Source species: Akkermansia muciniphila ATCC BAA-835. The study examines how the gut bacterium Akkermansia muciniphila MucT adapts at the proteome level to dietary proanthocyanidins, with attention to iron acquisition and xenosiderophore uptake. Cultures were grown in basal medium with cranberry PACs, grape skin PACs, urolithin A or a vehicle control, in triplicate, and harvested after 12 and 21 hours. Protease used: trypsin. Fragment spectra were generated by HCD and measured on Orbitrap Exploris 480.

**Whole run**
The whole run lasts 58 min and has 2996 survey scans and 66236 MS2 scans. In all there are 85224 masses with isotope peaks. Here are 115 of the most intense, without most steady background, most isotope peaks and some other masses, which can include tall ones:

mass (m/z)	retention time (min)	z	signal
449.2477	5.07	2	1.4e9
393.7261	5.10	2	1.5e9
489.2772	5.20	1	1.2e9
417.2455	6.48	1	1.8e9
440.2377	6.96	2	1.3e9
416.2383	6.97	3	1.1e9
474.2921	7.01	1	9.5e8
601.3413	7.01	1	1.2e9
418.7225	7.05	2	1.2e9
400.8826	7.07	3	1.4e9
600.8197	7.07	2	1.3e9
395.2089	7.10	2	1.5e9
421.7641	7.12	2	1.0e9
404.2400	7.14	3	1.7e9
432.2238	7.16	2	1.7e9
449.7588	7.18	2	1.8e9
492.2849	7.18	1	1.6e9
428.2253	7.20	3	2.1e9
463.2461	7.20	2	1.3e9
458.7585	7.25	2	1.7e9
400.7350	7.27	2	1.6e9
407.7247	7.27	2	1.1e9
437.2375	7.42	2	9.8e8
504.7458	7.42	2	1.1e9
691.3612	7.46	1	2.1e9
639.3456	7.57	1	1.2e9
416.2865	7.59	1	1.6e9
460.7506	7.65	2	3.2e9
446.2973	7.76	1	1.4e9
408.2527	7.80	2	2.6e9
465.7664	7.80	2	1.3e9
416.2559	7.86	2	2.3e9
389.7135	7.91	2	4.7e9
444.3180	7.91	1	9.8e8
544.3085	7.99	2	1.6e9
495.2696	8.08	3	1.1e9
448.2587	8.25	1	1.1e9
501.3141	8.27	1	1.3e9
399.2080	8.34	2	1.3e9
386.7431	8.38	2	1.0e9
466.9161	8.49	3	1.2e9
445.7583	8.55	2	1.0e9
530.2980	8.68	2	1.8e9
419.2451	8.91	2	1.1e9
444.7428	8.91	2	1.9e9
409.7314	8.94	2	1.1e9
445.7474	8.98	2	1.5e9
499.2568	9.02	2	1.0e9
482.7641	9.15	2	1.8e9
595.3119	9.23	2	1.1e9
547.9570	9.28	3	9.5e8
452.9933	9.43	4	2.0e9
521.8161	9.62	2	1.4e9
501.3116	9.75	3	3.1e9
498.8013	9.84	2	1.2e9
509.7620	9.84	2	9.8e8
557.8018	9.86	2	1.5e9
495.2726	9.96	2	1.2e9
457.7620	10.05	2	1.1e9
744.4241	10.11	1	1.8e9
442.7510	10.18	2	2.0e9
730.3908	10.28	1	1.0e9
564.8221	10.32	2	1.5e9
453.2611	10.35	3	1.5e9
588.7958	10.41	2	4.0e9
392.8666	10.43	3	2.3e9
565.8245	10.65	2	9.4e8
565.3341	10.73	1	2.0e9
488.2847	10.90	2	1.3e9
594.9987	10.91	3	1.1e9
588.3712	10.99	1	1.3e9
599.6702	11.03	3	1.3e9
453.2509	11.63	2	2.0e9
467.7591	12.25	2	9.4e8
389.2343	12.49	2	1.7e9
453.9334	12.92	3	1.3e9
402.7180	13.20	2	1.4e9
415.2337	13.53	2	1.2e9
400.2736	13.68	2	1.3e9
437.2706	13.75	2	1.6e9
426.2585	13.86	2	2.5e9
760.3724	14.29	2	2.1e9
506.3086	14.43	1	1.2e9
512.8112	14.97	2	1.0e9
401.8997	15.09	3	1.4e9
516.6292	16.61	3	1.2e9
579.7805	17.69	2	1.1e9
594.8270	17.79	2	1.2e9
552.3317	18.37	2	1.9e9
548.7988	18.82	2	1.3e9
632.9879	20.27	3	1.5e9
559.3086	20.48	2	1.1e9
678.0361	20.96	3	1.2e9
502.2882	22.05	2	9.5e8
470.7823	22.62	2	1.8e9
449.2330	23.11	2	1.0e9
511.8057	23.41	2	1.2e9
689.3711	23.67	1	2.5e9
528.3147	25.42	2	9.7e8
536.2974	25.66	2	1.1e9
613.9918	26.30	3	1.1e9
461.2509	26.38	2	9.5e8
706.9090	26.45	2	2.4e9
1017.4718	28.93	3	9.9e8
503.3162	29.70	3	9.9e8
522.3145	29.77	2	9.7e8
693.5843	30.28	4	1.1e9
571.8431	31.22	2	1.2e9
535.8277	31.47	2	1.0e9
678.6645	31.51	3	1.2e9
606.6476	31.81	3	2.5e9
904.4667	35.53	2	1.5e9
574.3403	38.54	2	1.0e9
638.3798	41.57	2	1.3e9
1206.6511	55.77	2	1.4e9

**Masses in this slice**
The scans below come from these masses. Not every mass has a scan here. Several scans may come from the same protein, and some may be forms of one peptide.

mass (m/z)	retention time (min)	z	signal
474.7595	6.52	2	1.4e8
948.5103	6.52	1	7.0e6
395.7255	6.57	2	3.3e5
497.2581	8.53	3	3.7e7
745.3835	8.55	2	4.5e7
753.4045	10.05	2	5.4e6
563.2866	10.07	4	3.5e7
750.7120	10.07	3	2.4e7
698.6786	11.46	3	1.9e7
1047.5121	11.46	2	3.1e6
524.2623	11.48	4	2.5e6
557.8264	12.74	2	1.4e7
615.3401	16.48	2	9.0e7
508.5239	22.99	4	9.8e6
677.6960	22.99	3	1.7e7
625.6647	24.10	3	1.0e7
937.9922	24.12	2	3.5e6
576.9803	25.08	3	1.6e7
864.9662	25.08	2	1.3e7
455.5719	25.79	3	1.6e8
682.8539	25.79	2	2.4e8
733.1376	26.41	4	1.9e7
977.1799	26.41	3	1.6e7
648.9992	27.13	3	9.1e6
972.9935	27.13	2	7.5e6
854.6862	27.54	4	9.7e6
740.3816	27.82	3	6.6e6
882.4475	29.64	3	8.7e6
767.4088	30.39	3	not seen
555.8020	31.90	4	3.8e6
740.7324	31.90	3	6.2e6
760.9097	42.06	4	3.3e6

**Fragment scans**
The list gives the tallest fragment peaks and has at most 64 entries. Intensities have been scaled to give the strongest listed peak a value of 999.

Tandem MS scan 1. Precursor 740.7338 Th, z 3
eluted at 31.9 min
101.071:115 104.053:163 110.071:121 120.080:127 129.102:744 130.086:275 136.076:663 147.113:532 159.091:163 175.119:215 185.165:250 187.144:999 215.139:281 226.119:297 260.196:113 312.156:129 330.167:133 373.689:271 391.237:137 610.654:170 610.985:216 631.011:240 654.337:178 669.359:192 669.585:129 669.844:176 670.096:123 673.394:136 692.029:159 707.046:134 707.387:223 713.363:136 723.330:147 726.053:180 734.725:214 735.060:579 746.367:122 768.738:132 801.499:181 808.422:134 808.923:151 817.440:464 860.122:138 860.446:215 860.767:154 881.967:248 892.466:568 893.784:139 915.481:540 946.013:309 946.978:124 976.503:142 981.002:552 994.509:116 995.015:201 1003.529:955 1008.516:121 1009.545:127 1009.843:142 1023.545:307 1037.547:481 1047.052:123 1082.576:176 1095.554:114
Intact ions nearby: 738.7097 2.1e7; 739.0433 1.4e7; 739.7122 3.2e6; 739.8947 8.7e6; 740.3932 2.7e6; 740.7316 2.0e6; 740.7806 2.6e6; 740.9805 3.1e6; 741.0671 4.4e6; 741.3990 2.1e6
Marked peaks:
m/z 104.05: imm. M
m/z 129.10: y1-H2O
m/z 130.09: y1-NH3
m/z 147.11: y1
m/z 159.09: imm. W
m/z 187.14: a2
m/z 215.14: b2
m/z 260.20: y2
m/z 312.16: b3-H2O
m/z 330.17: b3
m/z 391.24: y3
m/z 631.01: y15(3+)
m/z 707.05: y17(3+)
m/z 707.39: y17(3+) isotope
m/z 734.73: parent-H2O(3+)
m/z 735.06: parent-NH3(3+)
m/z 808.92: y13-NH3(2+)
m/z 817.44: y13(2+)
m/z 881.97: y14(2+)
m/z 915.48: b15(2+)
m/z 946.01: y15(2+)
m/z 981.00: b16(2+)
m/z 994.51: y16-H2O(2+)
m/z 995.02: y16-NH3(2+)
m/z 1003.53: y16(2+)
m/z 1037.55: b17(2+)
ID: TLDKEIRTWTSLRNDMIK
Reliability: 0.90
From: Uncharacterized protein (Amuc_1230, B2URH0)

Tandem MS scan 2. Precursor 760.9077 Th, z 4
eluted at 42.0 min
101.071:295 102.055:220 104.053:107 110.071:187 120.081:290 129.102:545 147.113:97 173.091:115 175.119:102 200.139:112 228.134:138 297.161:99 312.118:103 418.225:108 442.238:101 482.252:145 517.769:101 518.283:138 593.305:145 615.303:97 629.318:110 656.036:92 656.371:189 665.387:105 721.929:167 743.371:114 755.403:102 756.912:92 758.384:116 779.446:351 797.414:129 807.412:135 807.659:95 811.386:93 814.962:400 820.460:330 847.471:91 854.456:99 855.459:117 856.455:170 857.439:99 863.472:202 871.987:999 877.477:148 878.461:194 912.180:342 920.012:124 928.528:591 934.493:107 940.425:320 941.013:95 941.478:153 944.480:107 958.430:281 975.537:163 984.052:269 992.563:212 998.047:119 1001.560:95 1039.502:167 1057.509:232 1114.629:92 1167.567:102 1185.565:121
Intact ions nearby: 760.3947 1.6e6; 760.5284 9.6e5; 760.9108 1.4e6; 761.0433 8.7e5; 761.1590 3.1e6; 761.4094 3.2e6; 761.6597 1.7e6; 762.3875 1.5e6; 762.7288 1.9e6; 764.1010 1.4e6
Marked peaks:
m/z 101.07: imm. Q
m/z 102.06: a1
m/z 129.10: y1-H2O
m/z 147.11: y1
m/z 173.09: a2
m/z 200.14: VQ-CO internal
m/z 228.13: VQ internal
m/z 312.12: b3-H2O
m/z 518.28: y4
m/z 665.39: y11(2+)
m/z 721.93: y12(2+)
m/z 779.45: y13(2+)
m/z 811.39: b7-H2O
m/z 814.96: y14(2+)
m/z 863.47: y15-NH3(2+)
m/z 871.99: y15(2+)
m/z 920.01: y16-NH3(2+)
m/z 928.53: y16(2+)
m/z 940.43: b8-H2O
m/z 958.43: b8
m/z 984.05: y17-NH3(2+)
m/z 992.56: y17(2+)
m/z 1001.56: y8
m/z 1039.50: b9-H2O
m/z 1057.51: b9
m/z 1114.63: y9
m/z 1167.57: b10-H2O
m/z 1185.57: b10
ID: EAELKEEEVQLNADLSKINKQIEELK
Reliability: 0.90
From: Uncharacterized protein (Amuc_1230, B2URH0)

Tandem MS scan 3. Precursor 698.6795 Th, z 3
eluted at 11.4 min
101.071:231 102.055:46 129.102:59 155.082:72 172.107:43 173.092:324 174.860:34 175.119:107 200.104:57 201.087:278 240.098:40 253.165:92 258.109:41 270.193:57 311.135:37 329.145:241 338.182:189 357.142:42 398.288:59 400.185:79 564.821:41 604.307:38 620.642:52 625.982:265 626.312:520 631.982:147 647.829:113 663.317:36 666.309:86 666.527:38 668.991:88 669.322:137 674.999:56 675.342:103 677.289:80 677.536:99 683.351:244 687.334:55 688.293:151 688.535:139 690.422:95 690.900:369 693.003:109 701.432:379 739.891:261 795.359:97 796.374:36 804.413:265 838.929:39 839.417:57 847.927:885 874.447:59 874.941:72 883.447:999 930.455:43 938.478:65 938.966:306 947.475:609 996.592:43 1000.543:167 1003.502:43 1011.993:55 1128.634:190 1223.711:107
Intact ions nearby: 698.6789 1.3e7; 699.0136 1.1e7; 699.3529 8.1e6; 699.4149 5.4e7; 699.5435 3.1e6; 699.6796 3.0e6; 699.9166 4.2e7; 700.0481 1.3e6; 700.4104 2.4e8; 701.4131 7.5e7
Marked peaks:
m/z 101.07: imm. Q
m/z 102.06: imm. E
m/z 172.11: QA-CO internal
m/z 173.09: a2
m/z 175.12: y1
m/z 200.10: QA internal
m/z 201.09: b2
m/z 240.10: EQ-H2O internal
m/z 258.11: EQ internal
m/z 311.14: b3-H2O
m/z 329.15: b3
m/z 338.18: y2
m/z 400.19: b4
m/z 604.31: y9(2+)
m/z 631.98: y16(3+)
m/z 647.83: y10(2+)
m/z 675.00: y17(3+)
m/z 683.35: y11(2+)
m/z 693.00: parent-NH3(3+)
m/z 739.89: y12(2+)
m/z 795.36: y6
m/z 804.41: y13(2+)
m/z 838.93: y14-H2O(2+)
m/z 839.42: y14-NH3(2+)
m/z 847.93: y14(2+)
m/z 874.45: y15-H2O(2+)
m/z 874.94: y15-NH3(2+)
m/z 883.45: y15(2+)
m/z 938.48: y16-H2O(2+)
m/z 938.97: y16-NH3(2+)
m/z 947.48: y16(2+)
m/z 1011.99: y17(2+)
ID: AEQASELASRQKEQAEYR
Reliability: 0.99
From: Uncharacterized protein (Amuc_1230, B2URH0)
Further peaks fit a co-eluting peptide: LRKPSDSVIVQR [z=2] - b2 270.19, b3 398.29, y6 701.43, y9 1000.54, y10 1128.63, b11 1223.71

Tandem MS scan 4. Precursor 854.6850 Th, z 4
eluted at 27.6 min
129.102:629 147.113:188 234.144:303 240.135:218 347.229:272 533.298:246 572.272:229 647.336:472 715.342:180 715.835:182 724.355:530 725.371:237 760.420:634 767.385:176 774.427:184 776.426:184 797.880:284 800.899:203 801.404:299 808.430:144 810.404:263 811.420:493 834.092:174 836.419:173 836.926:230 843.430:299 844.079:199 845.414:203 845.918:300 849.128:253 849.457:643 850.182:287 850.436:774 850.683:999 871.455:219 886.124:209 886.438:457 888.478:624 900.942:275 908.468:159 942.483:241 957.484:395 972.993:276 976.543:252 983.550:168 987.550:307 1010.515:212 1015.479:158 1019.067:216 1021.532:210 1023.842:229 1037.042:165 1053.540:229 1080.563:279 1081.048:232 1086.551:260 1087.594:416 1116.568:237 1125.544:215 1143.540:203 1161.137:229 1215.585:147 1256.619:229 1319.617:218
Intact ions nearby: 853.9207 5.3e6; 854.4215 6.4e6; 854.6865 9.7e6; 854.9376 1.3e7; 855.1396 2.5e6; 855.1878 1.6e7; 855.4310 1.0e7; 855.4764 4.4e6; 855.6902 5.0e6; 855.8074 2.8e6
Marked peaks:
m/z 129.10: y1-H2O
m/z 147.11: y1
m/z 234.14: y2
m/z 240.14: b3-H2O
m/z 347.23: y3
m/z 533.30: y5
m/z 572.27: b10(2+)
m/z 647.34: y6
m/z 760.42: y7
m/z 767.39: b20(3+)
m/z 800.90: b14(2+)
m/z 801.40: b14(2+) isotope
m/z 808.43: y14(2+)
m/z 810.40: b21(3+)
m/z 836.42: b15(2+)
m/z 836.93: y29(4+)
m/z 843.43: b22(3+)
m/z 850.18: parent-H2O(4+)
m/z 850.44: parent-NH3(4+)
m/z 850.68: parent-NH3(4+) isotope
m/z 871.46: y8-NH3
m/z 886.44: b8
m/z 888.48: y8
m/z 900.94: b16(2+)
m/z 908.47: y16(2+)
m/z 957.48: b17(2+)
m/z 972.99: y17(2+)
m/z 987.55: y9
m/z 1015.48: b9
m/z 1021.53: b18(2+)
m/z 1023.84: b27(3+)
m/z 1037.04: y18(2+)
m/z 1053.54: y27(3+)
m/z 1080.56: y19(2+)
m/z 1086.55: y28(3+)
m/z 1125.54: b10-H2O
m/z 1143.54: b10
m/z 1256.62: b11
ID: ASVTQQRDEQLSKEAELKEEEVQLNADLSK
Reliability: 0.99
From: Uncharacterized protein (Amuc_1230, B2URH0)

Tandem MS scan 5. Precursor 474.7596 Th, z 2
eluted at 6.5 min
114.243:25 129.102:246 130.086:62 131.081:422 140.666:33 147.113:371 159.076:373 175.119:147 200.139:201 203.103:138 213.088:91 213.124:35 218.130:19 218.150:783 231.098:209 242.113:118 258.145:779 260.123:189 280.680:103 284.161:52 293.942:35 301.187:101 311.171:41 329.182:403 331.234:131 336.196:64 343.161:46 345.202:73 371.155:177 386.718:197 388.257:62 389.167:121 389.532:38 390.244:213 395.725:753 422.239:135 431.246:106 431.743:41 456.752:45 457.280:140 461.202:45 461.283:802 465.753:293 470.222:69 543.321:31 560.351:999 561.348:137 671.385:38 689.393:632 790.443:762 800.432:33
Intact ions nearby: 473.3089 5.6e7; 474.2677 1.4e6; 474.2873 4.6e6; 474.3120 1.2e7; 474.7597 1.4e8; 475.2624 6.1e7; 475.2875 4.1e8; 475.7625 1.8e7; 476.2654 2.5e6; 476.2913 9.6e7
Marked peaks:
m/z 131.08: a2
m/z 159.08: b2
m/z 175.12: y1
m/z 203.10: TE-CO internal
m/z 213.09: TE-H2O internal
m/z 231.10: TE internal
m/z 242.11: b3-H2O
m/z 258.15: VAS internal
m/z 260.12: b3
m/z 280.68: y5(2+)
m/z 336.20: y6-H2O(2+)
m/z 345.20: y6(2+)
m/z 371.16: b4-H2O
m/z 386.72: y7-H2O(2+)
m/z 389.17: b4
m/z 390.24: y3
m/z 395.73: y7(2+)
m/z 422.24: y8-H2O(2+)
m/z 431.25: y8(2+)
m/z 461.28: y4
m/z 465.75: parent-H2O(2+)
m/z 470.22: b5-H2O
m/z 543.32: y5-NH3
m/z 560.35: y5
m/z 671.39: y6-H2O
m/z 689.39: y6
m/z 790.44: y7
ID: SATEVASKR
Reliability: 0.99
From: Uncharacterized protein (Amuc_1230, B2URH0)

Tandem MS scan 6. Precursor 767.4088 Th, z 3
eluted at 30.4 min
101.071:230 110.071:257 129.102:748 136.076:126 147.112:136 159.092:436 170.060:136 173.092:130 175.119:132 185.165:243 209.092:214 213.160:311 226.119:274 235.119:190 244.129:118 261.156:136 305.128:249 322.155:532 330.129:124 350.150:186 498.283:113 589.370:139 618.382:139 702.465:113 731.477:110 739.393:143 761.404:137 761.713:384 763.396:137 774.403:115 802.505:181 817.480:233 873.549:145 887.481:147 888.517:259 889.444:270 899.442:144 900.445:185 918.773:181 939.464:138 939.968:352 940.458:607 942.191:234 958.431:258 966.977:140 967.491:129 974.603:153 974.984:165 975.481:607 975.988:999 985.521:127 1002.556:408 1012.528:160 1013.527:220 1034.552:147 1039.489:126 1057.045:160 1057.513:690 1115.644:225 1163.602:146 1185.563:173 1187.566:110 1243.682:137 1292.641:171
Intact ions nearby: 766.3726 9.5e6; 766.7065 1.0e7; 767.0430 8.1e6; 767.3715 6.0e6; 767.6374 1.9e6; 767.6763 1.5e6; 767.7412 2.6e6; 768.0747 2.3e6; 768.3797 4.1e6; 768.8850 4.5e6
Relative to scan 2, this peptide measures about 740.40 Da lighter. Recurring here: that scan's b8, b9, b10 and y1. Shifted by that mass: scan 2's y8 to 261.16 (y2 here).
Marked peaks:
m/z 101.07: imm. Q
m/z 129.10: y1-H2O
m/z 147.11: y1
m/z 173.09: a2
m/z 244.13: y2-NH3
m/z 261.16: y2
m/z 330.13: b3
m/z 589.37: y5
m/z 761.40: parent-H2O(3+)
m/z 817.48: y7
m/z 888.52: y8
m/z 958.43: b8
m/z 985.52: y9-NH3
m/z 1002.56: y9
m/z 1039.49: b9-H2O
m/z 1057.51: b9
m/z 1115.64: y10
m/z 1185.56: b10
ID: EAELKEEEVQLNADLSKINK
Reliability: 0.99
From: Uncharacterized protein (Amuc_1230, B2URH0)
Further peaks fit a co-eluting peptide: DKEEFLDVADNLK [z=2] - y7 774.40, y8 887.48, y9 1034.55, y10 1163.60, y11 1292.64

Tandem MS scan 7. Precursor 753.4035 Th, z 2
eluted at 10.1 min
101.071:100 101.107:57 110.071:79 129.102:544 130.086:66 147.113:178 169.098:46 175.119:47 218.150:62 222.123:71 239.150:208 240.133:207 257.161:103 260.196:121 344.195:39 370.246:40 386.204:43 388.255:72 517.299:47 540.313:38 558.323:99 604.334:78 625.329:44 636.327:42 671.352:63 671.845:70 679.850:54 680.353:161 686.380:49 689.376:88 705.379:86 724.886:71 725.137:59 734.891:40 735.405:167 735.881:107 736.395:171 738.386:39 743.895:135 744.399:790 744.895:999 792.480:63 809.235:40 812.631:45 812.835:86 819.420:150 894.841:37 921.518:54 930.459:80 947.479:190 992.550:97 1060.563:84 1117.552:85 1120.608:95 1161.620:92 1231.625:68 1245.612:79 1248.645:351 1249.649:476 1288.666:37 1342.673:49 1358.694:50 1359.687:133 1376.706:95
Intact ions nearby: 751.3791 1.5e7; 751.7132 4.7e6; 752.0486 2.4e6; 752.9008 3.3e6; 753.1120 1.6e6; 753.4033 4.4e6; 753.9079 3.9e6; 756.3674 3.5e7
Marked peaks:
m/z 101.07: a1
m/z 101.11: imm. K
m/z 129.10: y1-H2O
m/z 130.09: y1-NH3
m/z 147.11: y1
m/z 218.15: y2
m/z 239.15: b2-H2O
m/z 240.13: b2-NH3
m/z 257.16: b2
m/z 386.20: b3
m/z 625.33: y11(2+)
m/z 636.33: b11-NH3(2+)
m/z 671.35: b12-H2O(2+)
m/z 671.85: b12-NH3(2+)
m/z 680.35: b12(2+)
m/z 689.38: y12(2+)
m/z 744.40: parent-H2O(2+)
m/z 744.90: parent-NH3(2+)
m/z 921.52: y8
m/z 992.55: y9
m/z 1120.61: y10
m/z 1249.65: y11
m/z 1288.67: b11
m/z 1342.67: b12-NH3
ID: QKEQAEYRAALAK
Reliability: 0.90
From: Uncharacterized protein (Amuc_1230, B2URH0)

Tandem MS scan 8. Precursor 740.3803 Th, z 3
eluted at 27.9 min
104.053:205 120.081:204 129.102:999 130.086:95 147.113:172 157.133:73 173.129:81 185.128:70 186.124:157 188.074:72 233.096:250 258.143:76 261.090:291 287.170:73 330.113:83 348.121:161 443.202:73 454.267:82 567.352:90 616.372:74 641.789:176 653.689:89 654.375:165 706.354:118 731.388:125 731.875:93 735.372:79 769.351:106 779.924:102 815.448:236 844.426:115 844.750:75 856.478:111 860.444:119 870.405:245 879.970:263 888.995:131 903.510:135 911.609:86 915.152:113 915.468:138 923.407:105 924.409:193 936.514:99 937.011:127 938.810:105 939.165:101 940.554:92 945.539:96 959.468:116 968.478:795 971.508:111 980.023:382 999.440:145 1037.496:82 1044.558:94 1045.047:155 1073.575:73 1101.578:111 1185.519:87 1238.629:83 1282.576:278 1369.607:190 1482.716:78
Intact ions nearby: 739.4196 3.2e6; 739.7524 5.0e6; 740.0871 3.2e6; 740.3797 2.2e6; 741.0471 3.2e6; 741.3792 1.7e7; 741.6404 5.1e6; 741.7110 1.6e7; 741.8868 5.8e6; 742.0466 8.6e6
Marked peaks:
m/z 104.05: imm. M
m/z 129.10: y1-H2O
m/z 130.09: y1-NH3
m/z 147.11: y1
m/z 233.10: a2
m/z 261.09: b2
m/z 330.11: b3-H2O
m/z 348.12: b3
m/z 443.20: b4-H2O
m/z 616.37: y5
m/z 653.69: y17(3+)
m/z 731.39: y6
m/z 779.92: y13(2+)
m/z 815.45: y14(2+)
m/z 860.44: y7
m/z 879.97: y15(2+)
m/z 936.51: y16(2+)
m/z 937.01: y16(2+) isotope
m/z 971.51: y17-NH3(2+)
m/z 980.02: y17(2+)
m/z 1044.56: y18(2+)
m/z 1101.58: y9
ID: MESLEASNKKLQEDIDQIK
Reliability: 0.99
From: Uncharacterized protein (Amuc_1230, B2URH0)
Further peaks fit a co-eluting peptide: TGKPVEKLSPWETGYWSEK [z=3] - b3 287.17, y6 769.35, y7 870.41, y8 999.44, y9 1185.52, y10 1282.58, y11 1369.61

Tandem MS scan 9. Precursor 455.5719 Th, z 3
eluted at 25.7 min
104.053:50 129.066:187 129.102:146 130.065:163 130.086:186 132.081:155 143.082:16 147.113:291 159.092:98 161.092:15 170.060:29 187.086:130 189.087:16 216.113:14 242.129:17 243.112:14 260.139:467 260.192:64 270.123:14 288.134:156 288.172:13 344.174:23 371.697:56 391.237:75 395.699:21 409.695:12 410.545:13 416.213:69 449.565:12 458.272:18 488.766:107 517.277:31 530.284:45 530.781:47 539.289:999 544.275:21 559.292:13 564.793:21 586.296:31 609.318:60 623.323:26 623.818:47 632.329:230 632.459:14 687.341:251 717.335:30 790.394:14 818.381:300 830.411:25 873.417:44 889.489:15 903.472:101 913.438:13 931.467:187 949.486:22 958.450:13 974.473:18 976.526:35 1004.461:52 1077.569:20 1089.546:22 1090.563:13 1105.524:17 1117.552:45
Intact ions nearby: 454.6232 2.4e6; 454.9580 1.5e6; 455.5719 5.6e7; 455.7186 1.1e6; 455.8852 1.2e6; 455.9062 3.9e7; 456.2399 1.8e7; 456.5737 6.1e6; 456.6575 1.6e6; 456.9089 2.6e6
Marked peaks:
m/z 104.05: imm. M
m/z 129.10: y1-H2O
m/z 130.09: y1-NH3
m/z 147.11: y1
m/z 159.09: imm. W
m/z 161.09: TS-CO internal
m/z 189.09: TS internal
m/z 260.14: a2
m/z 270.12: b2-H2O
m/z 288.13: b2
m/z 391.24: y3
m/z 449.57: parent-H2O(3+)
m/z 458.27: TSLR internal
m/z 488.77: y8(2+)
m/z 530.28: y9-H2O(2+)
m/z 530.78: y9-NH3(2+)
m/z 539.29: y9(2+)
m/z 623.32: y10-H2O(2+)
m/z 623.82: y10-NH3(2+)
m/z 632.33: y10(2+)
m/z 889.49: y7
m/z 974.47: b8
m/z 976.53: y8
m/z 1077.57: y9
ID: TWTSLRNDMIK
Reliability: 0.99
From: Uncharacterized protein (Amuc_1230, B2URH0)

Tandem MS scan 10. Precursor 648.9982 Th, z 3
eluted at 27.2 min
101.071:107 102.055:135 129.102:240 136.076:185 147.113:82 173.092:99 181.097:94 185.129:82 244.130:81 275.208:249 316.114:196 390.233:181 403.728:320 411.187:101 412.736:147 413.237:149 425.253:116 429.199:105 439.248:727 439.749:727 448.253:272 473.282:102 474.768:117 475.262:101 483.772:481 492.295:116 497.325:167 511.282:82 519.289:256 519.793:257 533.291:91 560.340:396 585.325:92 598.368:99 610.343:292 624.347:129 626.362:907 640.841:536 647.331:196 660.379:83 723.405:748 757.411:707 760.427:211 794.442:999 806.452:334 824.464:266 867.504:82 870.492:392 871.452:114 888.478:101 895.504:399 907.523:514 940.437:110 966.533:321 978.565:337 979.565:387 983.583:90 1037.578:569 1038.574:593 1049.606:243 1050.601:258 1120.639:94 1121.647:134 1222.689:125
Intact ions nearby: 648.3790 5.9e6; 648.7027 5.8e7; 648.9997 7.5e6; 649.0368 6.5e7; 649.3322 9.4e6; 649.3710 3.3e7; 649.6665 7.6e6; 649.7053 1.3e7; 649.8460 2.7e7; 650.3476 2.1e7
Relative to scan 6, this peptide measures about 355.23 Da lighter. Recurring here: that scan's y1. Moved by the same mass: that scan's y8 to 533.29 (y5 here), y9 to 647.33 (y6 here), y10 to 760.43 (y7 here).
Marked peaks:
m/z 101.07: imm. Q
m/z 102.06: a1
m/z 129.10: y1-H2O
m/z 147.11: y1
m/z 173.09: a2
m/z 533.29: y5
m/z 647.33: y6
m/z 760.43: y7
m/z 871.45: y8-NH3
m/z 888.48: y8
m/z 940.44: b8-H2O
ID: EAELKEEEVQLNADLSK
Reliability: 0.90
From: Uncharacterized protein (Amuc_1230, B2URH0)
Further peaks fit a co-eluting peptide: EGELIFHNLAR [z=2] - b3 316.11, b4 429.20, y4 473.28, y5 610.34, y6 757.41, y7 870.49, y8 983.58

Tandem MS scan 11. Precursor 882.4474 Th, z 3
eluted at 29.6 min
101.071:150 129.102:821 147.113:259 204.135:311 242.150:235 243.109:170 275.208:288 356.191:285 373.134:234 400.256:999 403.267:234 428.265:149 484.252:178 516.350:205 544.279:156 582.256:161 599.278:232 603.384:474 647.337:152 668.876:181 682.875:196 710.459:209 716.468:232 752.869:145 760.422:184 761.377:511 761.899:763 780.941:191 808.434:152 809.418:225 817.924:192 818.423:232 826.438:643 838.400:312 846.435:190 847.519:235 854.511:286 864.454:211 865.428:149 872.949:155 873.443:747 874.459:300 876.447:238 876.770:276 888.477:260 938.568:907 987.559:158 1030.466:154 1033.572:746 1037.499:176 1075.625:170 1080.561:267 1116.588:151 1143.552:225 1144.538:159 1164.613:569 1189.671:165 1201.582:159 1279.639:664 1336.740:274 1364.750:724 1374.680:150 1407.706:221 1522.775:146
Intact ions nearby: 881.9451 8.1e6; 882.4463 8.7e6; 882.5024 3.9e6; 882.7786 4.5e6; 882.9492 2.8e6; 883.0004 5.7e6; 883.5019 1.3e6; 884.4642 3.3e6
Relative to scan 10, this peptide measures about 700.35 Da heavier. Shared peaks include that scan's y1, y6, y7 and y8.
Marked peaks:
m/z 101.07: imm. Q
m/z 129.10: y1-H2O
m/z 147.11: y1
m/z 373.13: b3
m/z 647.34: y6
m/z 760.42: y7
m/z 808.43: y14(2+)
m/z 872.95: y15(2+)
m/z 876.45: parent-H2O(3+)
m/z 876.77: parent-NH3(3+)
m/z 888.48: y8
m/z 987.56: y9
m/z 1030.47: b9
m/z 1080.56: y19(2+)
m/z 1116.59: y10
m/z 1143.55: b10
m/z 1374.68: y12
ID: DEQLSKEAELKEEEVQLNADLSK
Reliability: 0.99
From: Uncharacterized protein (Amuc_1230, B2URH0)

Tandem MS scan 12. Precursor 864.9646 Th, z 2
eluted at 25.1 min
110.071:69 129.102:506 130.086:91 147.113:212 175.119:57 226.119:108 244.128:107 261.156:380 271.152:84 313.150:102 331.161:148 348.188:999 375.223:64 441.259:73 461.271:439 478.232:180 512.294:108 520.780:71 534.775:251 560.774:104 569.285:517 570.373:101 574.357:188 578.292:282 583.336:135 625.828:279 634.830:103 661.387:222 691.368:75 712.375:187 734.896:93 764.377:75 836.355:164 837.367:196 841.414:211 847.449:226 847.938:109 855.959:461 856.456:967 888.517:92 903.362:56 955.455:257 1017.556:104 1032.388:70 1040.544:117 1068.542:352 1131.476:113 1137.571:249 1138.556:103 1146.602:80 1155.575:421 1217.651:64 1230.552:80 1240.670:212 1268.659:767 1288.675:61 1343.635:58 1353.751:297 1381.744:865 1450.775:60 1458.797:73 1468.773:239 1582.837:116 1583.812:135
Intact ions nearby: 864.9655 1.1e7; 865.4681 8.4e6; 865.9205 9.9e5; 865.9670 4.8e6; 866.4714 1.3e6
Marked peaks:
m/z 129.10: y1-H2O
m/z 130.09: y1-NH3
m/z 147.11: y1
m/z 244.13: y2-NH3
m/z 261.16: y2
m/z 271.15: b2
m/z 331.16: y3-NH3
m/z 348.19: y3
m/z 441.26: b4
m/z 461.27: y4
m/z 478.23: b9(2+)
m/z 512.29: b5
m/z 534.78: b10(2+)
m/z 569.29: b11-H2O(2+)
m/z 574.36: y5
m/z 578.29: b11(2+)
m/z 583.34: b6
m/z 625.83: b12-H2O(2+)
m/z 634.83: b12(2+)
m/z 661.39: y6
m/z 691.37: b13(2+)
m/z 712.38: b7
m/z 734.90: b14(2+)
m/z 841.41: b8
m/z 855.96: parent-H2O(2+)
m/z 856.46: parent-NH3(2+)
m/z 888.52: y8
m/z 955.46: b9
m/z 1017.56: y9
m/z 1040.54: a10
m/z 1068.54: b10
m/z 1137.57: b11-H2O
m/z 1138.56: b11-NH3
m/z 1146.60: y10
m/z 1155.58: b11
m/z 1217.65: y11
m/z 1240.67: a12
m/z 1268.66: b12
m/z 1288.68: y12
m/z 1353.75: a13
m/z 1381.74: b13
m/z 1450.78: b14-H2O
m/z 1468.77: b14
ID: NRGLAAEENLSLISNK
Reliability: 0.99
From: Uncharacterized protein (Amuc_1230, B2URH0)

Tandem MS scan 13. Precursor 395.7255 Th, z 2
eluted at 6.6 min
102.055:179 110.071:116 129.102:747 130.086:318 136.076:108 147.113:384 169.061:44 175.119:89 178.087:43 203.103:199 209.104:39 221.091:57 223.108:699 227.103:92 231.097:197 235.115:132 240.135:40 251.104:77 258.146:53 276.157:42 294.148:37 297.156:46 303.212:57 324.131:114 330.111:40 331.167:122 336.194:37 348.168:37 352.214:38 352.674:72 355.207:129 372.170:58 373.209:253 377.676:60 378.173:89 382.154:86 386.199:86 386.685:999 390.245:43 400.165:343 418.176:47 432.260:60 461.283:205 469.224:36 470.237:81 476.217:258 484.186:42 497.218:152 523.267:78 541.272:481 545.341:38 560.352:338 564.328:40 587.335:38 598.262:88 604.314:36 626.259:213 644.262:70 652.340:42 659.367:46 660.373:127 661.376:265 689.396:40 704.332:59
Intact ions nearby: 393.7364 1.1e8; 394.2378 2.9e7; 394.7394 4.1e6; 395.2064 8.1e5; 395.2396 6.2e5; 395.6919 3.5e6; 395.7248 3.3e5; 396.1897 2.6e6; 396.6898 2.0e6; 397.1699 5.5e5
Against scan 5, this peptide measures about 158.07 Da lighter. The peaks in common include that scan's y1, y3, y4, y5 and y6. Moved by the same mass: that scan's b4 to 231.10 (b2 here).
Marked peaks:
m/z 102.06: imm. E
m/z 175.12: y1
m/z 203.10: a2
m/z 231.10: b2
m/z 303.21: y2
m/z 336.19: y6-H2O(2+)
m/z 390.25: y3
m/z 461.28: y4
m/z 560.35: y5
m/z 689.40: y6
ID: TEVASKR
Reliability: 0.90
From: Uncharacterized protein (Amuc_1230, B2URH0)

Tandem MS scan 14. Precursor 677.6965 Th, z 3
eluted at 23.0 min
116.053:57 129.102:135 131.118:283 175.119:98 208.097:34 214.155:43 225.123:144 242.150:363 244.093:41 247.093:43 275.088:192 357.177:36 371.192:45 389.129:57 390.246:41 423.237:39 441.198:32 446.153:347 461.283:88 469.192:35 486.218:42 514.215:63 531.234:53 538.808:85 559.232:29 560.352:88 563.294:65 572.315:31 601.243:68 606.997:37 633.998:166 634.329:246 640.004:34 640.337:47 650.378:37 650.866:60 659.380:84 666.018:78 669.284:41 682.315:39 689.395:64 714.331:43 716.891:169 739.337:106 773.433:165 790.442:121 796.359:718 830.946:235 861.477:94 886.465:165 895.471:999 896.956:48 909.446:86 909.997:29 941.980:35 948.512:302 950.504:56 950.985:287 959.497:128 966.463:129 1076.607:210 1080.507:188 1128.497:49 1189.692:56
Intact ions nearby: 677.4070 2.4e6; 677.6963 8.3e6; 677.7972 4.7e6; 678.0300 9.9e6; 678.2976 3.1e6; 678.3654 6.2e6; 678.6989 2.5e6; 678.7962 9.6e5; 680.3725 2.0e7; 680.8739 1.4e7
Relative to scan 5, the neutral mass is about 1082.56 Da heavier. Recurring here: scan 5's y1, y3, y4, y5, y6 and y7.
Marked peaks:
m/z 175.12: y1
m/z 214.16: a2
m/z 225.12: b2-NH3
m/z 242.15: b2
m/z 244.09: DQ internal
m/z 357.18: IDQ internal
m/z 371.19: b3
m/z 390.25: y3
m/z 461.28: y4
m/z 469.19: b4-NH3
m/z 486.22: b4
m/z 538.81: y10(2+)
m/z 560.35: y5
m/z 640.00: y17(3+)
m/z 640.34: y17(3+) isotope
m/z 650.38: y12-H2O(2+)
m/z 650.87: y12-NH3(2+)
m/z 659.38: y12(2+)
m/z 689.40: y6
m/z 714.33: b6
m/z 716.89: y13(2+)
m/z 773.43: y14(2+)
m/z 790.44: y7
m/z 830.95: y15(2+)
m/z 861.48: y8
m/z 886.47: y16-H2O(2+)
m/z 895.47: y16(2+)
m/z 948.51: y9
m/z 950.99: y17-NH3(2+)
m/z 959.50: y17(2+)
m/z 1076.61: y10
m/z 1189.69: y11
ID: LQEDIDQIKSATEVASKR
Reliability: 0.99
From: Uncharacterized protein (Amuc_1230, B2URH0)

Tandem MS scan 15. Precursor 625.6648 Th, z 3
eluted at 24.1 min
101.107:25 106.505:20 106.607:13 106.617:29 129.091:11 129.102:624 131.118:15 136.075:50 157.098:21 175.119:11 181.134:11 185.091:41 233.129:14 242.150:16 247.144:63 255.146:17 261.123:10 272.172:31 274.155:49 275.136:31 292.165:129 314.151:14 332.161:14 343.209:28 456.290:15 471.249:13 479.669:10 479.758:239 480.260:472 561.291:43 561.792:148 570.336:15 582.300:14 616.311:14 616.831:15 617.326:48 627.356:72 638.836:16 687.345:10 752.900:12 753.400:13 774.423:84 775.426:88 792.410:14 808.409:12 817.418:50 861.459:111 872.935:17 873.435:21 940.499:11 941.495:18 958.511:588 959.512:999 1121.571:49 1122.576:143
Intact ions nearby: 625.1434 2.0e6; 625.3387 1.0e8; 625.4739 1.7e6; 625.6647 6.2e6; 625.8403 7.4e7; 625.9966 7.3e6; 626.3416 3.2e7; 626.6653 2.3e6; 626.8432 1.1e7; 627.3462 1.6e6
Against scan 14, the neutral mass is about 156.10 Da lighter. The peaks in common include that scan's b2. Moved by the same mass, divided by the ion's charge: that scan's y9 to 792.41 (y8 here), y13(2+) to 638.84 (y12(2+) here), y15(2+) to 752.90 (y14(2+) here), y16(2+) to 817.42 (y15(2+) here).
Marked peaks:
m/z 101.11: imm. K
m/z 129.10: y1-H2O
m/z 242.15: b2
m/z 638.84: y12(2+)
m/z 752.90: y14(2+)
m/z 753.40: y14(2+) isotope
m/z 792.41: y8
m/z 808.41: y15-H2O(2+)
m/z 817.42: y15(2+)
m/z 872.94: y16-NH3(2+)
m/z 873.44: y16-NH3(2+) isotope
ID: LQEDIDQIKSATEVASK
Reliability: 0.90
From: Uncharacterized protein (Amuc_1230, B2URH0)
Further peaks fit a co-eluting peptide: KYPSFGNLAPR [z=2] - y1 175.12, y2 272.17, b2 292.17, y3 343.21, y4 456.29, y5 570.34, y6 627.36, y7 774.42, y8 861.46, y9 958.51, y10 1121.57

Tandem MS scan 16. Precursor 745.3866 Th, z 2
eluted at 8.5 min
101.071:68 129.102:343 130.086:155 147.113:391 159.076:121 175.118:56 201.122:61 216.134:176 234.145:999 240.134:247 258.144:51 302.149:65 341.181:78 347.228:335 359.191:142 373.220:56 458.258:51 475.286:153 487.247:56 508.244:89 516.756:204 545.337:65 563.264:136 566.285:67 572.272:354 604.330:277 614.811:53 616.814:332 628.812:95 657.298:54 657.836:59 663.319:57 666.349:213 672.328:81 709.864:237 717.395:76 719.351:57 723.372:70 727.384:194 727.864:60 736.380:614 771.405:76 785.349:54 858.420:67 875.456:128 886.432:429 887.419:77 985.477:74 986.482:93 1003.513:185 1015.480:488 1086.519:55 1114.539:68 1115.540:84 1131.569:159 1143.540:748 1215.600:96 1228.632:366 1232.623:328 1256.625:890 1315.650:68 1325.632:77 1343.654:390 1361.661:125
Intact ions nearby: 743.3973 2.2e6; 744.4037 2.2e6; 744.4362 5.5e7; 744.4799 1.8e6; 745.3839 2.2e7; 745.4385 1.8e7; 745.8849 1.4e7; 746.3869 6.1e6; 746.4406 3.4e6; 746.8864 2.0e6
Compared with scan 4, this peptide measures about 1925.95 Da lighter. Recurring here: scan 4's b8, b9, b10, b10(2+), b11, y1, y2 and y3.
Marked peaks:
m/z 101.07: imm. Q
m/z 129.10: y1-H2O
m/z 130.09: y1-NH3
m/z 147.11: y1
m/z 159.08: b2
m/z 201.12: VT internal
m/z 216.13: y2-H2O
m/z 234.15: y2
m/z 240.13: b3-H2O
m/z 258.14: b3
m/z 341.18: b4-H2O
m/z 347.23: y3
m/z 359.19: b4
m/z 458.26: y4-NH3
m/z 475.29: y4
m/z 487.25: b5
m/z 508.24: b9(2+)
m/z 563.26: b10-H2O(2+)
m/z 566.29: y9(2+)
m/z 572.27: b10(2+)
m/z 604.33: y5
m/z 616.81: y10(2+)
m/z 628.81: b11(2+)
m/z 657.84: y11-NH3(2+)
m/z 663.32: b12-H2O(2+)
m/z 666.35: y11(2+)
m/z 672.33: b12(2+)
m/z 709.86: y12(2+)
m/z 719.35: y6
m/z 736.38: parent-H2O(2+)
m/z 771.41: b7
m/z 858.42: y7-NH3
m/z 875.46: y7
m/z 886.43: b8
m/z 986.48: y8-NH3
m/z 1003.51: y8
m/z 1015.48: b9
m/z 1114.54: y9-NH3
m/z 1115.54: a10
m/z 1131.57: y9
m/z 1143.54: b10
m/z 1215.60: y10-NH3
m/z 1228.63: a11
m/z 1232.62: y10
m/z 1256.63: b11
m/z 1315.65: a12
m/z 1325.63: b12-H2O
m/z 1343.65: b12
ID: ASVTQQRDEQLSK
Reliability: 0.99
From: Uncharacterized protein (Amuc_1230, B2URH0)

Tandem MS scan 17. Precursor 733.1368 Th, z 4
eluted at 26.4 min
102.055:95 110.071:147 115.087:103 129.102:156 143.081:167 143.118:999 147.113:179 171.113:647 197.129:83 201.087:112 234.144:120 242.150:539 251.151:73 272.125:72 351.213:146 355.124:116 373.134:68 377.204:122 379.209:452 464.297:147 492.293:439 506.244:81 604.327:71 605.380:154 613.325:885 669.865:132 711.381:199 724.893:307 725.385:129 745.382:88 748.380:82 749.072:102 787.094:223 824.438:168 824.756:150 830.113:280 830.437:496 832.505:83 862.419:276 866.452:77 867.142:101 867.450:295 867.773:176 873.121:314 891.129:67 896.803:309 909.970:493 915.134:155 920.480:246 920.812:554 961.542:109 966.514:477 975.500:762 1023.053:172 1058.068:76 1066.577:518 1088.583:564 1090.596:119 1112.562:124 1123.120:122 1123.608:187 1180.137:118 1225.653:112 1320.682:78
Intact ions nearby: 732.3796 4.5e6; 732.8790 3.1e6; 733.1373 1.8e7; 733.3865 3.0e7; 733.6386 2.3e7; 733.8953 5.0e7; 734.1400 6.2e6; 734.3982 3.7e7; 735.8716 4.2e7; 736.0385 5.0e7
Compared with scan 16, this peptide measures about 1439.76 Da heavier. Shared peaks include that scan's y1, y2 and y5.
Marked peaks:
m/z 102.06: imm. E
m/z 115.09: AA-CO internal
m/z 129.10: y1-H2O
m/z 143.08: AA internal
m/z 143.12: a2
m/z 147.11: y1
m/z 171.11: b2
m/z 201.09: AE internal
m/z 234.14: y2
m/z 242.15: b3
m/z 272.13: AAE internal
m/z 355.12: EEN-H2O internal
m/z 373.13: EEN internal
m/z 604.33: y5
m/z 711.38: y19(3+)
m/z 745.38: y13(2+)
m/z 749.07: y20(3+)
m/z 787.09: y21(3+)
m/z 830.11: y22(3+)
m/z 866.45: y15(2+)
m/z 873.12: y23(3+)
m/z 896.80: y24(3+)
m/z 909.97: y16(2+)
m/z 920.48: y25(3+)
m/z 920.81: y25(3+) isotope
m/z 966.51: y17(2+)
m/z 1023.05: y18(2+)
m/z 1058.07: y19-NH3(2+)
m/z 1066.58: y19(2+)
m/z 1123.12: y20(2+)
m/z 1180.14: y21(2+)
ID: GLAAEENLSLISNKASVTQQRDEQLSK
Reliability: 0.99
From: Uncharacterized protein (Amuc_1230, B2URH0)
Further peaks fit a co-eluting peptide: AGIHIINLEETEK [z=2] - y3 377.20, b4 379.21, b5 492.29, y4 506.24, b6 605.38, b8 832.51, y7 862.42, b9 961.54, y8 975.50, y9 1088.58, b10 1090.60, b12 1320.68

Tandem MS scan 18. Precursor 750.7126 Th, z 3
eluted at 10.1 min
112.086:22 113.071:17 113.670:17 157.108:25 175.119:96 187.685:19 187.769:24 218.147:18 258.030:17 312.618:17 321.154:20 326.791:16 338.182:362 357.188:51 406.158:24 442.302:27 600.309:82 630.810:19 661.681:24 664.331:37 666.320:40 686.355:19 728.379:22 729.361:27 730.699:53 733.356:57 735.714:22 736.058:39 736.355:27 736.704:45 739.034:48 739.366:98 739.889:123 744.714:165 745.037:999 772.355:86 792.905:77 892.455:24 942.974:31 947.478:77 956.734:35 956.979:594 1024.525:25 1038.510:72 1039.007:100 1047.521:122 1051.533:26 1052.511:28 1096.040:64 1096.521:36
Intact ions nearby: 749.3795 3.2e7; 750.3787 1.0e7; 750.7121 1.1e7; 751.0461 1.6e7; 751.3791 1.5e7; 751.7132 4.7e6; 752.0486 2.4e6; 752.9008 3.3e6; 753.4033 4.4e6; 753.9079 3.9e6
Relative to scan 3, the neutral mass is about 156.10 Da heavier. Shared peaks include that scan's y1, y2, y12(2+) and y16(2+). Moved by the same mass: that scan's b2 to 357.19 (b3 here).
Marked peaks:
m/z 112.09: imm. R-NH3
m/z 157.11: y1-H2O
m/z 175.12: y1
m/z 321.15: y2-NH3
m/z 338.18: y2
m/z 357.19: b3
m/z 600.31: b11(2+)
m/z 664.33: b12(2+)
m/z 666.32: y5
m/z 728.38: b13(2+)
m/z 739.89: y12(2+)
m/z 744.71: parent-H2O(3+)
m/z 745.04: parent-NH3(3+)
m/z 772.36: b7
m/z 792.91: b14(2+)
m/z 892.46: b16(2+)
m/z 947.48: y16(2+)
m/z 956.98: b17(2+)
m/z 1038.51: b18(2+)
m/z 1039.01: y18-NH3(2+)
m/z 1047.52: y18(2+)
ID: RAEQASELASRQKEQAEYR
Reliability: 0.99
From: Uncharacterized protein (Amuc_1230, B2URH0)

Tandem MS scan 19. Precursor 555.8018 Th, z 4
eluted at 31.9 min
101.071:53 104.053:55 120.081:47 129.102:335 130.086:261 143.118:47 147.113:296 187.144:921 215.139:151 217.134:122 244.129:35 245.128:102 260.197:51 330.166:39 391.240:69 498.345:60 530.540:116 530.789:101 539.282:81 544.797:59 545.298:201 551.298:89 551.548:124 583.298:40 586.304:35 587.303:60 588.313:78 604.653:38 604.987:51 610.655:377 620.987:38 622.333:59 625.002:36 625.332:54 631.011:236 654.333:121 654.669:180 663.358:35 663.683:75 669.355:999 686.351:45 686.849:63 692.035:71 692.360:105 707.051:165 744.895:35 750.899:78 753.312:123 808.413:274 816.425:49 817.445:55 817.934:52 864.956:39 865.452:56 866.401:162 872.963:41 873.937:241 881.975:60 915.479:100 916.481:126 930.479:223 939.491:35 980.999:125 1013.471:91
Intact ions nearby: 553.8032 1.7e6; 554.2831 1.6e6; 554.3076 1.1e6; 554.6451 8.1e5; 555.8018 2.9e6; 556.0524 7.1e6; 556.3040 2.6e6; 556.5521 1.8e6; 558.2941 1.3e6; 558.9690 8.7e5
Same neutral mass as scan 1, at another charge and at about the same time. The peaks in common include that scan's b16(2+), y1, y2, y3, y13(2+), y14(2+), y15(3+) and y17(3+).
Marked peaks:
m/z 104.05: imm. M
m/z 129.10: y1-H2O
m/z 130.09: y1-NH3
m/z 147.11: y1
m/z 187.14: a2
m/z 215.14: b2
m/z 244.13: DK internal
m/z 260.20: y2
m/z 330.17: b3
m/z 391.24: y3
m/z 530.54: y17(4+)
m/z 530.79: y17(4+) isotope
m/z 545.30: y13(3+)
m/z 551.30: parent-H2O(4+)
m/z 551.55: parent-NH3(4+)
m/z 587.30: b5
m/z 588.31: y14(3+)
m/z 610.66: b15(3+)
m/z 631.01: y15(3+)
m/z 654.33: b16(3+)
m/z 654.67: b16(3+) isotope
m/z 669.36: y16(3+)
m/z 692.04: b17(3+)
m/z 707.05: y17(3+)
m/z 817.45: y13(2+)
m/z 872.96: y14-H2O(2+)
m/z 881.98: y14(2+)
m/z 915.48: b15(2+)
m/z 981.00: b16(2+)
ID: TLDKEIRTWTSLRNDMIK
Reliability: 0.99
From: Uncharacterized protein (Amuc_1230, B2URH0)

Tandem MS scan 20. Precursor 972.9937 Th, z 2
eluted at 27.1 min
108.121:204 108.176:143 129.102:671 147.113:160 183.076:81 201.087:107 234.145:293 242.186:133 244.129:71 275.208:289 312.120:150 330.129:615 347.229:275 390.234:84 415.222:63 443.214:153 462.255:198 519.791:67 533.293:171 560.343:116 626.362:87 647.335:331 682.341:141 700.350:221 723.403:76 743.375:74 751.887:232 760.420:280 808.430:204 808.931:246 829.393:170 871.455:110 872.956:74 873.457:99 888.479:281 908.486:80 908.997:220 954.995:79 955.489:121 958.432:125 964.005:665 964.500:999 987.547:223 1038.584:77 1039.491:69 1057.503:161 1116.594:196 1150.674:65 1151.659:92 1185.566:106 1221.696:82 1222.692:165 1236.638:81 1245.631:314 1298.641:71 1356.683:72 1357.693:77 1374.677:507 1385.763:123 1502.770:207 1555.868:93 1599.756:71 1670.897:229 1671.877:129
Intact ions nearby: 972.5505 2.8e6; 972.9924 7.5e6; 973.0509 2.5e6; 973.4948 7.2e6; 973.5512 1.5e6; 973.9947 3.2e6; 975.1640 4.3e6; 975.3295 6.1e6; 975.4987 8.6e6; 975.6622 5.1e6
The same neutral mass as scan 10, at another charge and at about the same time. Recurring here: scan 10's y1, y5, y6, y7 and y8.
Marked peaks:
m/z 129.10: y1-H2O
m/z 147.11: y1
m/z 183.08: b2-H2O
m/z 201.09: b2
m/z 234.15: y2
m/z 242.19: LK internal
m/z 312.12: b3-H2O
m/z 330.13: b3
m/z 347.23: y3
m/z 415.22: a4
m/z 443.21: b4
m/z 462.26: y4
m/z 533.29: y5
m/z 647.34: y6
m/z 682.34: b6-H2O
m/z 700.35: b6
m/z 743.38: y13-NH3(2+)
m/z 751.89: y13(2+)
m/z 760.42: y7
m/z 808.43: y14(2+)
m/z 808.93: y14(2+) isotope
m/z 829.39: b7
m/z 871.46: y8-NH3
m/z 872.96: y15(2+)
m/z 873.46: y15(2+) isotope
m/z 888.48: y8
m/z 958.43: b8
m/z 987.55: y9
m/z 1039.49: b9-H2O
m/z 1057.50: b9
m/z 1116.59: y10
m/z 1185.57: b10
m/z 1245.63: y11
m/z 1298.64: b11
m/z 1374.68: y12
m/z 1502.77: y13
ID: EAELKEEEVQLNADLSK
Reliability: 0.99
From: Uncharacterized protein (Amuc_1230, B2URH0)

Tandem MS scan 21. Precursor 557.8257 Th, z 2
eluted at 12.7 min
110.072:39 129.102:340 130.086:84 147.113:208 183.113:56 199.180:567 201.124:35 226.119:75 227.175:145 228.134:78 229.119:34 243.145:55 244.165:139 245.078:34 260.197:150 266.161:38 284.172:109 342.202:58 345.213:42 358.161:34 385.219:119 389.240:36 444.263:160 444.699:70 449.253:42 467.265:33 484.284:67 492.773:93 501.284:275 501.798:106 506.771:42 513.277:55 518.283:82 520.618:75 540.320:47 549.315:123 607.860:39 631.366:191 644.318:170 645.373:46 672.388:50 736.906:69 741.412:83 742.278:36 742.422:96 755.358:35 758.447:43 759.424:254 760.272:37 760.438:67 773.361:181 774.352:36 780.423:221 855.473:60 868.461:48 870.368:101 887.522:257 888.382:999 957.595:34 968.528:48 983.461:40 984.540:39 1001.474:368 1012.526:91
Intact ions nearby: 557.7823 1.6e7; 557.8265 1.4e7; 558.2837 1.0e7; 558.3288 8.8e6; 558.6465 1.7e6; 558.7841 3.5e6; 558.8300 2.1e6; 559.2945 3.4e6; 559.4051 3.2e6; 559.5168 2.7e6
Marked peaks:
m/z 129.10: y1-H2O
m/z 130.09: y1-NH3
m/z 147.11: y1
m/z 228.13: b2
m/z 260.20: y2
m/z 389.24: y3
m/z 444.26: y7(2+)
m/z 467.27: b4-NH3
m/z 484.28: b4
m/z 492.77: y8-NH3(2+)
m/z 501.28: y8(2+)
m/z 518.28: y4
m/z 549.32: parent-NH3(2+)
m/z 631.37: y5
m/z 741.41: y6-H2O
m/z 759.42: y6
m/z 887.52: y7
m/z 984.54: y8-NH3
ID: INKQIEELK
Reliability: 0.99
From: Uncharacterized protein (Amuc_1230, B2URH0)
Further peaks fit a co-eluting peptide: ILDEMQTHK [z=2] - b2 227.18, y2 284.17, b3 342.20, y3 385.22, y4 513.28, y5 644.32, y6 773.36, y7 888.38, y8 1001.47

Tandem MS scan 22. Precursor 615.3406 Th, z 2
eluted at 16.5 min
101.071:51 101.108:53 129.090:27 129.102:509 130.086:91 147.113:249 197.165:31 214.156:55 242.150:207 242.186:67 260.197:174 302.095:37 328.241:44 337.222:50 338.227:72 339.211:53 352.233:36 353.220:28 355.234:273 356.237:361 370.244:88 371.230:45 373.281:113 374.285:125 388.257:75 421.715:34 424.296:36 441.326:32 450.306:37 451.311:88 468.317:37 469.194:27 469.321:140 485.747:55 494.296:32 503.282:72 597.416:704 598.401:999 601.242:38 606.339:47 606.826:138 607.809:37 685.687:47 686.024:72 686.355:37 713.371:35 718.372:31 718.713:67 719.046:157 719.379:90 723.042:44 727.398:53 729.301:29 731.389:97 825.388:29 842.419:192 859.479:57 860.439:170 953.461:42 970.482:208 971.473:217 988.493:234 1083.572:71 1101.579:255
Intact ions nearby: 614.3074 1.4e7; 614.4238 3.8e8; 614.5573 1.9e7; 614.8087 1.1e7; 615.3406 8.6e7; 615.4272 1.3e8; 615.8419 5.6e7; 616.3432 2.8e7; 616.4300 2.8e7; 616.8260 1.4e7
Against scan 8, this peptide measures about 989.45 Da lighter. The peaks in common include scan 8's y1, y6, y7 and y9.
Marked peaks:
m/z 101.07: imm. Q
m/z 101.11: a1
m/z 129.10: y1-H2O
m/z 130.09: y1-NH3
m/z 147.11: y1
m/z 242.19: b2
m/z 260.20: y2
m/z 352.23: b3-H2O
m/z 353.22: b3-NH3
m/z 370.24: b3
m/z 371.23: y3-NH3
m/z 388.26: y3
m/z 421.72: b7(2+)
m/z 485.75: b8(2+)
m/z 503.28: y4
m/z 606.34: parent-H2O(2+)
m/z 606.83: parent-NH3(2+)
m/z 727.40: b6
m/z 731.39: y6
m/z 842.42: b7
m/z 860.44: y7
m/z 953.46: b8-NH3
m/z 970.48: b8
m/z 971.47: y8-NH3
m/z 988.49: y8
m/z 1083.57: b9
m/z 1101.58: y9
ID: KLQEDIDQIK
Reliability: 0.99
From: Uncharacterized protein (Amuc_1230, B2URH0)

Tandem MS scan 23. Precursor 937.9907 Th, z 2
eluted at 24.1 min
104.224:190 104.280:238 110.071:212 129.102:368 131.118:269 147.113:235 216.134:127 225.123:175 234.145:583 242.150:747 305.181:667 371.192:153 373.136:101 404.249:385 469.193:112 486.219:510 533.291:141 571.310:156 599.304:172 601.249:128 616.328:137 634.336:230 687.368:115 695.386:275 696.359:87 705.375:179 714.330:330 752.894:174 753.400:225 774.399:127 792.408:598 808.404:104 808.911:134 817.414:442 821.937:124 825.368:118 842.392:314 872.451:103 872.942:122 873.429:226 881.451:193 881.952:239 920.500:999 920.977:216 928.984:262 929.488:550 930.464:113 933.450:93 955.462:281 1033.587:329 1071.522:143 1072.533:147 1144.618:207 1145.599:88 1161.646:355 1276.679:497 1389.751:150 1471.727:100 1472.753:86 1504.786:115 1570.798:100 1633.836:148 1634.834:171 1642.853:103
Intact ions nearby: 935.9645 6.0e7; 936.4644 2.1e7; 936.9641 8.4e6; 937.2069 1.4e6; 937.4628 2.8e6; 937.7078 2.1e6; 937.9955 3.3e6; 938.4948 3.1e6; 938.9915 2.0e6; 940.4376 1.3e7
The same neutral mass as scan 15, in a different charge state and at about the same time. The peaks in common include that scan's b2, y8, y14(2+) and y15(2+).
Marked peaks:
m/z 129.10: y1-H2O
m/z 147.11: y1
m/z 216.13: y2-H2O
m/z 225.12: b2-NH3
m/z 234.15: y2
m/z 242.15: b2
m/z 305.18: y3
m/z 371.19: b3
m/z 373.14: QED internal
m/z 404.25: y4
m/z 469.19: b4-NH3
m/z 486.22: b4
m/z 533.29: y5
m/z 571.31: a5
m/z 599.30: b5
m/z 616.33: y6-H2O
m/z 634.34: y6
m/z 687.37: y7-H2O
m/z 695.39: y13(2+)
m/z 705.38: y7
m/z 714.33: b6
m/z 752.89: y14(2+)
m/z 753.40: y14(2+) isotope
m/z 774.40: y8-H2O
m/z 792.41: y8
m/z 808.40: y15-H2O(2+)
m/z 808.91: y15-NH3(2+)
m/z 817.41: y15(2+)
m/z 825.37: b7-NH3
m/z 842.39: b7
m/z 872.45: y16-H2O(2+)
m/z 872.94: y16-NH3(2+)
m/z 881.45: y16(2+)
m/z 881.95: y16(2+) isotope
m/z 920.50: y9
m/z 928.98: parent-H2O(2+)
m/z 929.49: parent-H2O(2+) isotope
m/z 955.46: b8
m/z 1033.59: y10
m/z 1144.62: y11-NH3
m/z 1161.65: y11
m/z 1276.68: y12
m/z 1389.75: y13
m/z 1471.73: b13
m/z 1504.79: y14
m/z 1570.80: b14
m/z 1633.84: y15
m/z 1634.83: y15 isotope
ID: LQEDIDQIKSATEVASK
Reliability: 0.99
From: Uncharacterized protein (Amuc_1230, B2URH0)

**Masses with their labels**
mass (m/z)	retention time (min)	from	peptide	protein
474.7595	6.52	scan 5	SATEVASKR	Uncharacterized protein (B2URH0)
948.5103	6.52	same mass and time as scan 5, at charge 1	SATEVASKR	Uncharacterized protein (B2URH0)
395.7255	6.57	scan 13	TEVASKR	Uncharacterized protein (B2URH0)
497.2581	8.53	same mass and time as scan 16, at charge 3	ASVTQQRDEQLSK	Uncharacterized protein (B2URH0)
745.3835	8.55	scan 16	ASVTQQRDEQLSK	Uncharacterized protein (B2URH0)
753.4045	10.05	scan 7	QKEQAEYRAALAK	Uncharacterized protein (B2URH0)
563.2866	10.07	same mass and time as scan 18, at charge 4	RAEQASELASRQKEQAEYR	Uncharacterized protein (B2URH0)
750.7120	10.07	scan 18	RAEQASELASRQKEQAEYR	Uncharacterized protein (B2URH0)
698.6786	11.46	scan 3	AEQASELASRQKEQAEYR	Uncharacterized protein (B2URH0)
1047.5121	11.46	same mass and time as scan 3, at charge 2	AEQASELASRQKEQAEYR	Uncharacterized protein (B2URH0)
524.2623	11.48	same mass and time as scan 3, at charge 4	AEQASELASRQKEQAEYR	Uncharacterized protein (B2URH0)
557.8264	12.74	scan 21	INKQIEELK	Uncharacterized protein (B2URH0)
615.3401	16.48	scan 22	KLQEDIDQIK	Uncharacterized protein (B2URH0)
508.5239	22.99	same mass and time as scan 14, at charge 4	LQEDIDQIKSATEVASKR	Uncharacterized protein (B2URH0)
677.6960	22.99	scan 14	LQEDIDQIKSATEVASKR	Uncharacterized protein (B2URH0)
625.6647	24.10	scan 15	LQEDIDQIKSATEVASK	Uncharacterized protein (B2URH0)
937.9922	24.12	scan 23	LQEDIDQIKSATEVASK	Uncharacterized protein (B2URH0)
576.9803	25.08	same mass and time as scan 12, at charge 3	NRGLAAEENLSLISNK	Uncharacterized protein (B2URH0)
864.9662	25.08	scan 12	NRGLAAEENLSLISNK	Uncharacterized protein (B2URH0)
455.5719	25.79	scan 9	TWTSLRNDMIK	Uncharacterized protein (B2URH0)
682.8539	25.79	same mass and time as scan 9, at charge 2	TWTSLRNDMIK	Uncharacterized protein (B2URH0)
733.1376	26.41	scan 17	GLAAEENLSLISNKASVTQQRDEQLSK	Uncharacterized protein (B2URH0)
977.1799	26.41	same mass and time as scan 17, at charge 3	GLAAEENLSLISNKASVTQQRDEQLSK	Uncharacterized protein (B2URH0)
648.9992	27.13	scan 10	EAELKEEEVQLNADLSK	Uncharacterized protein (B2URH0)
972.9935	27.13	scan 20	EAELKEEEVQLNADLSK	Uncharacterized protein (B2URH0)
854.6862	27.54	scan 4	ASVTQQRDEQLSKEAELKEEEVQLNADLSK	Uncharacterized protein (B2URH0)
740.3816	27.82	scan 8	MESLEASNKKLQEDIDQIK	Uncharacterized protein (B2URH0)
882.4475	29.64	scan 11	DEQLSKEAELKEEEVQLNADLSK	Uncharacterized protein (B2URH0)
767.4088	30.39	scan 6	EAELKEEEVQLNADLSKINK	Uncharacterized protein (B2URH0)
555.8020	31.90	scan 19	TLDKEIRTWTSLRNDMIK	Uncharacterized protein (B2URH0)
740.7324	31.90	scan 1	TLDKEIRTWTSLRNDMIK	Uncharacterized protein (B2URH0)
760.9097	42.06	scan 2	EAELKEEEVQLNADLSKINKQIEELK	Uncharacterized protein (B2URH0)

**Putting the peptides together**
- Scans 1, 2, 3, 4, 5, 6, 7, 8, 9, 10, 11, 12, 13, 14, 15, 16, 17, 18, 19, 20, 21, 22 and 23: 20 peptides of Uncharacterized protein (Amuc_1230, B2URH0). These scans cover residues 44-116 and 134-185 of its 271 residues.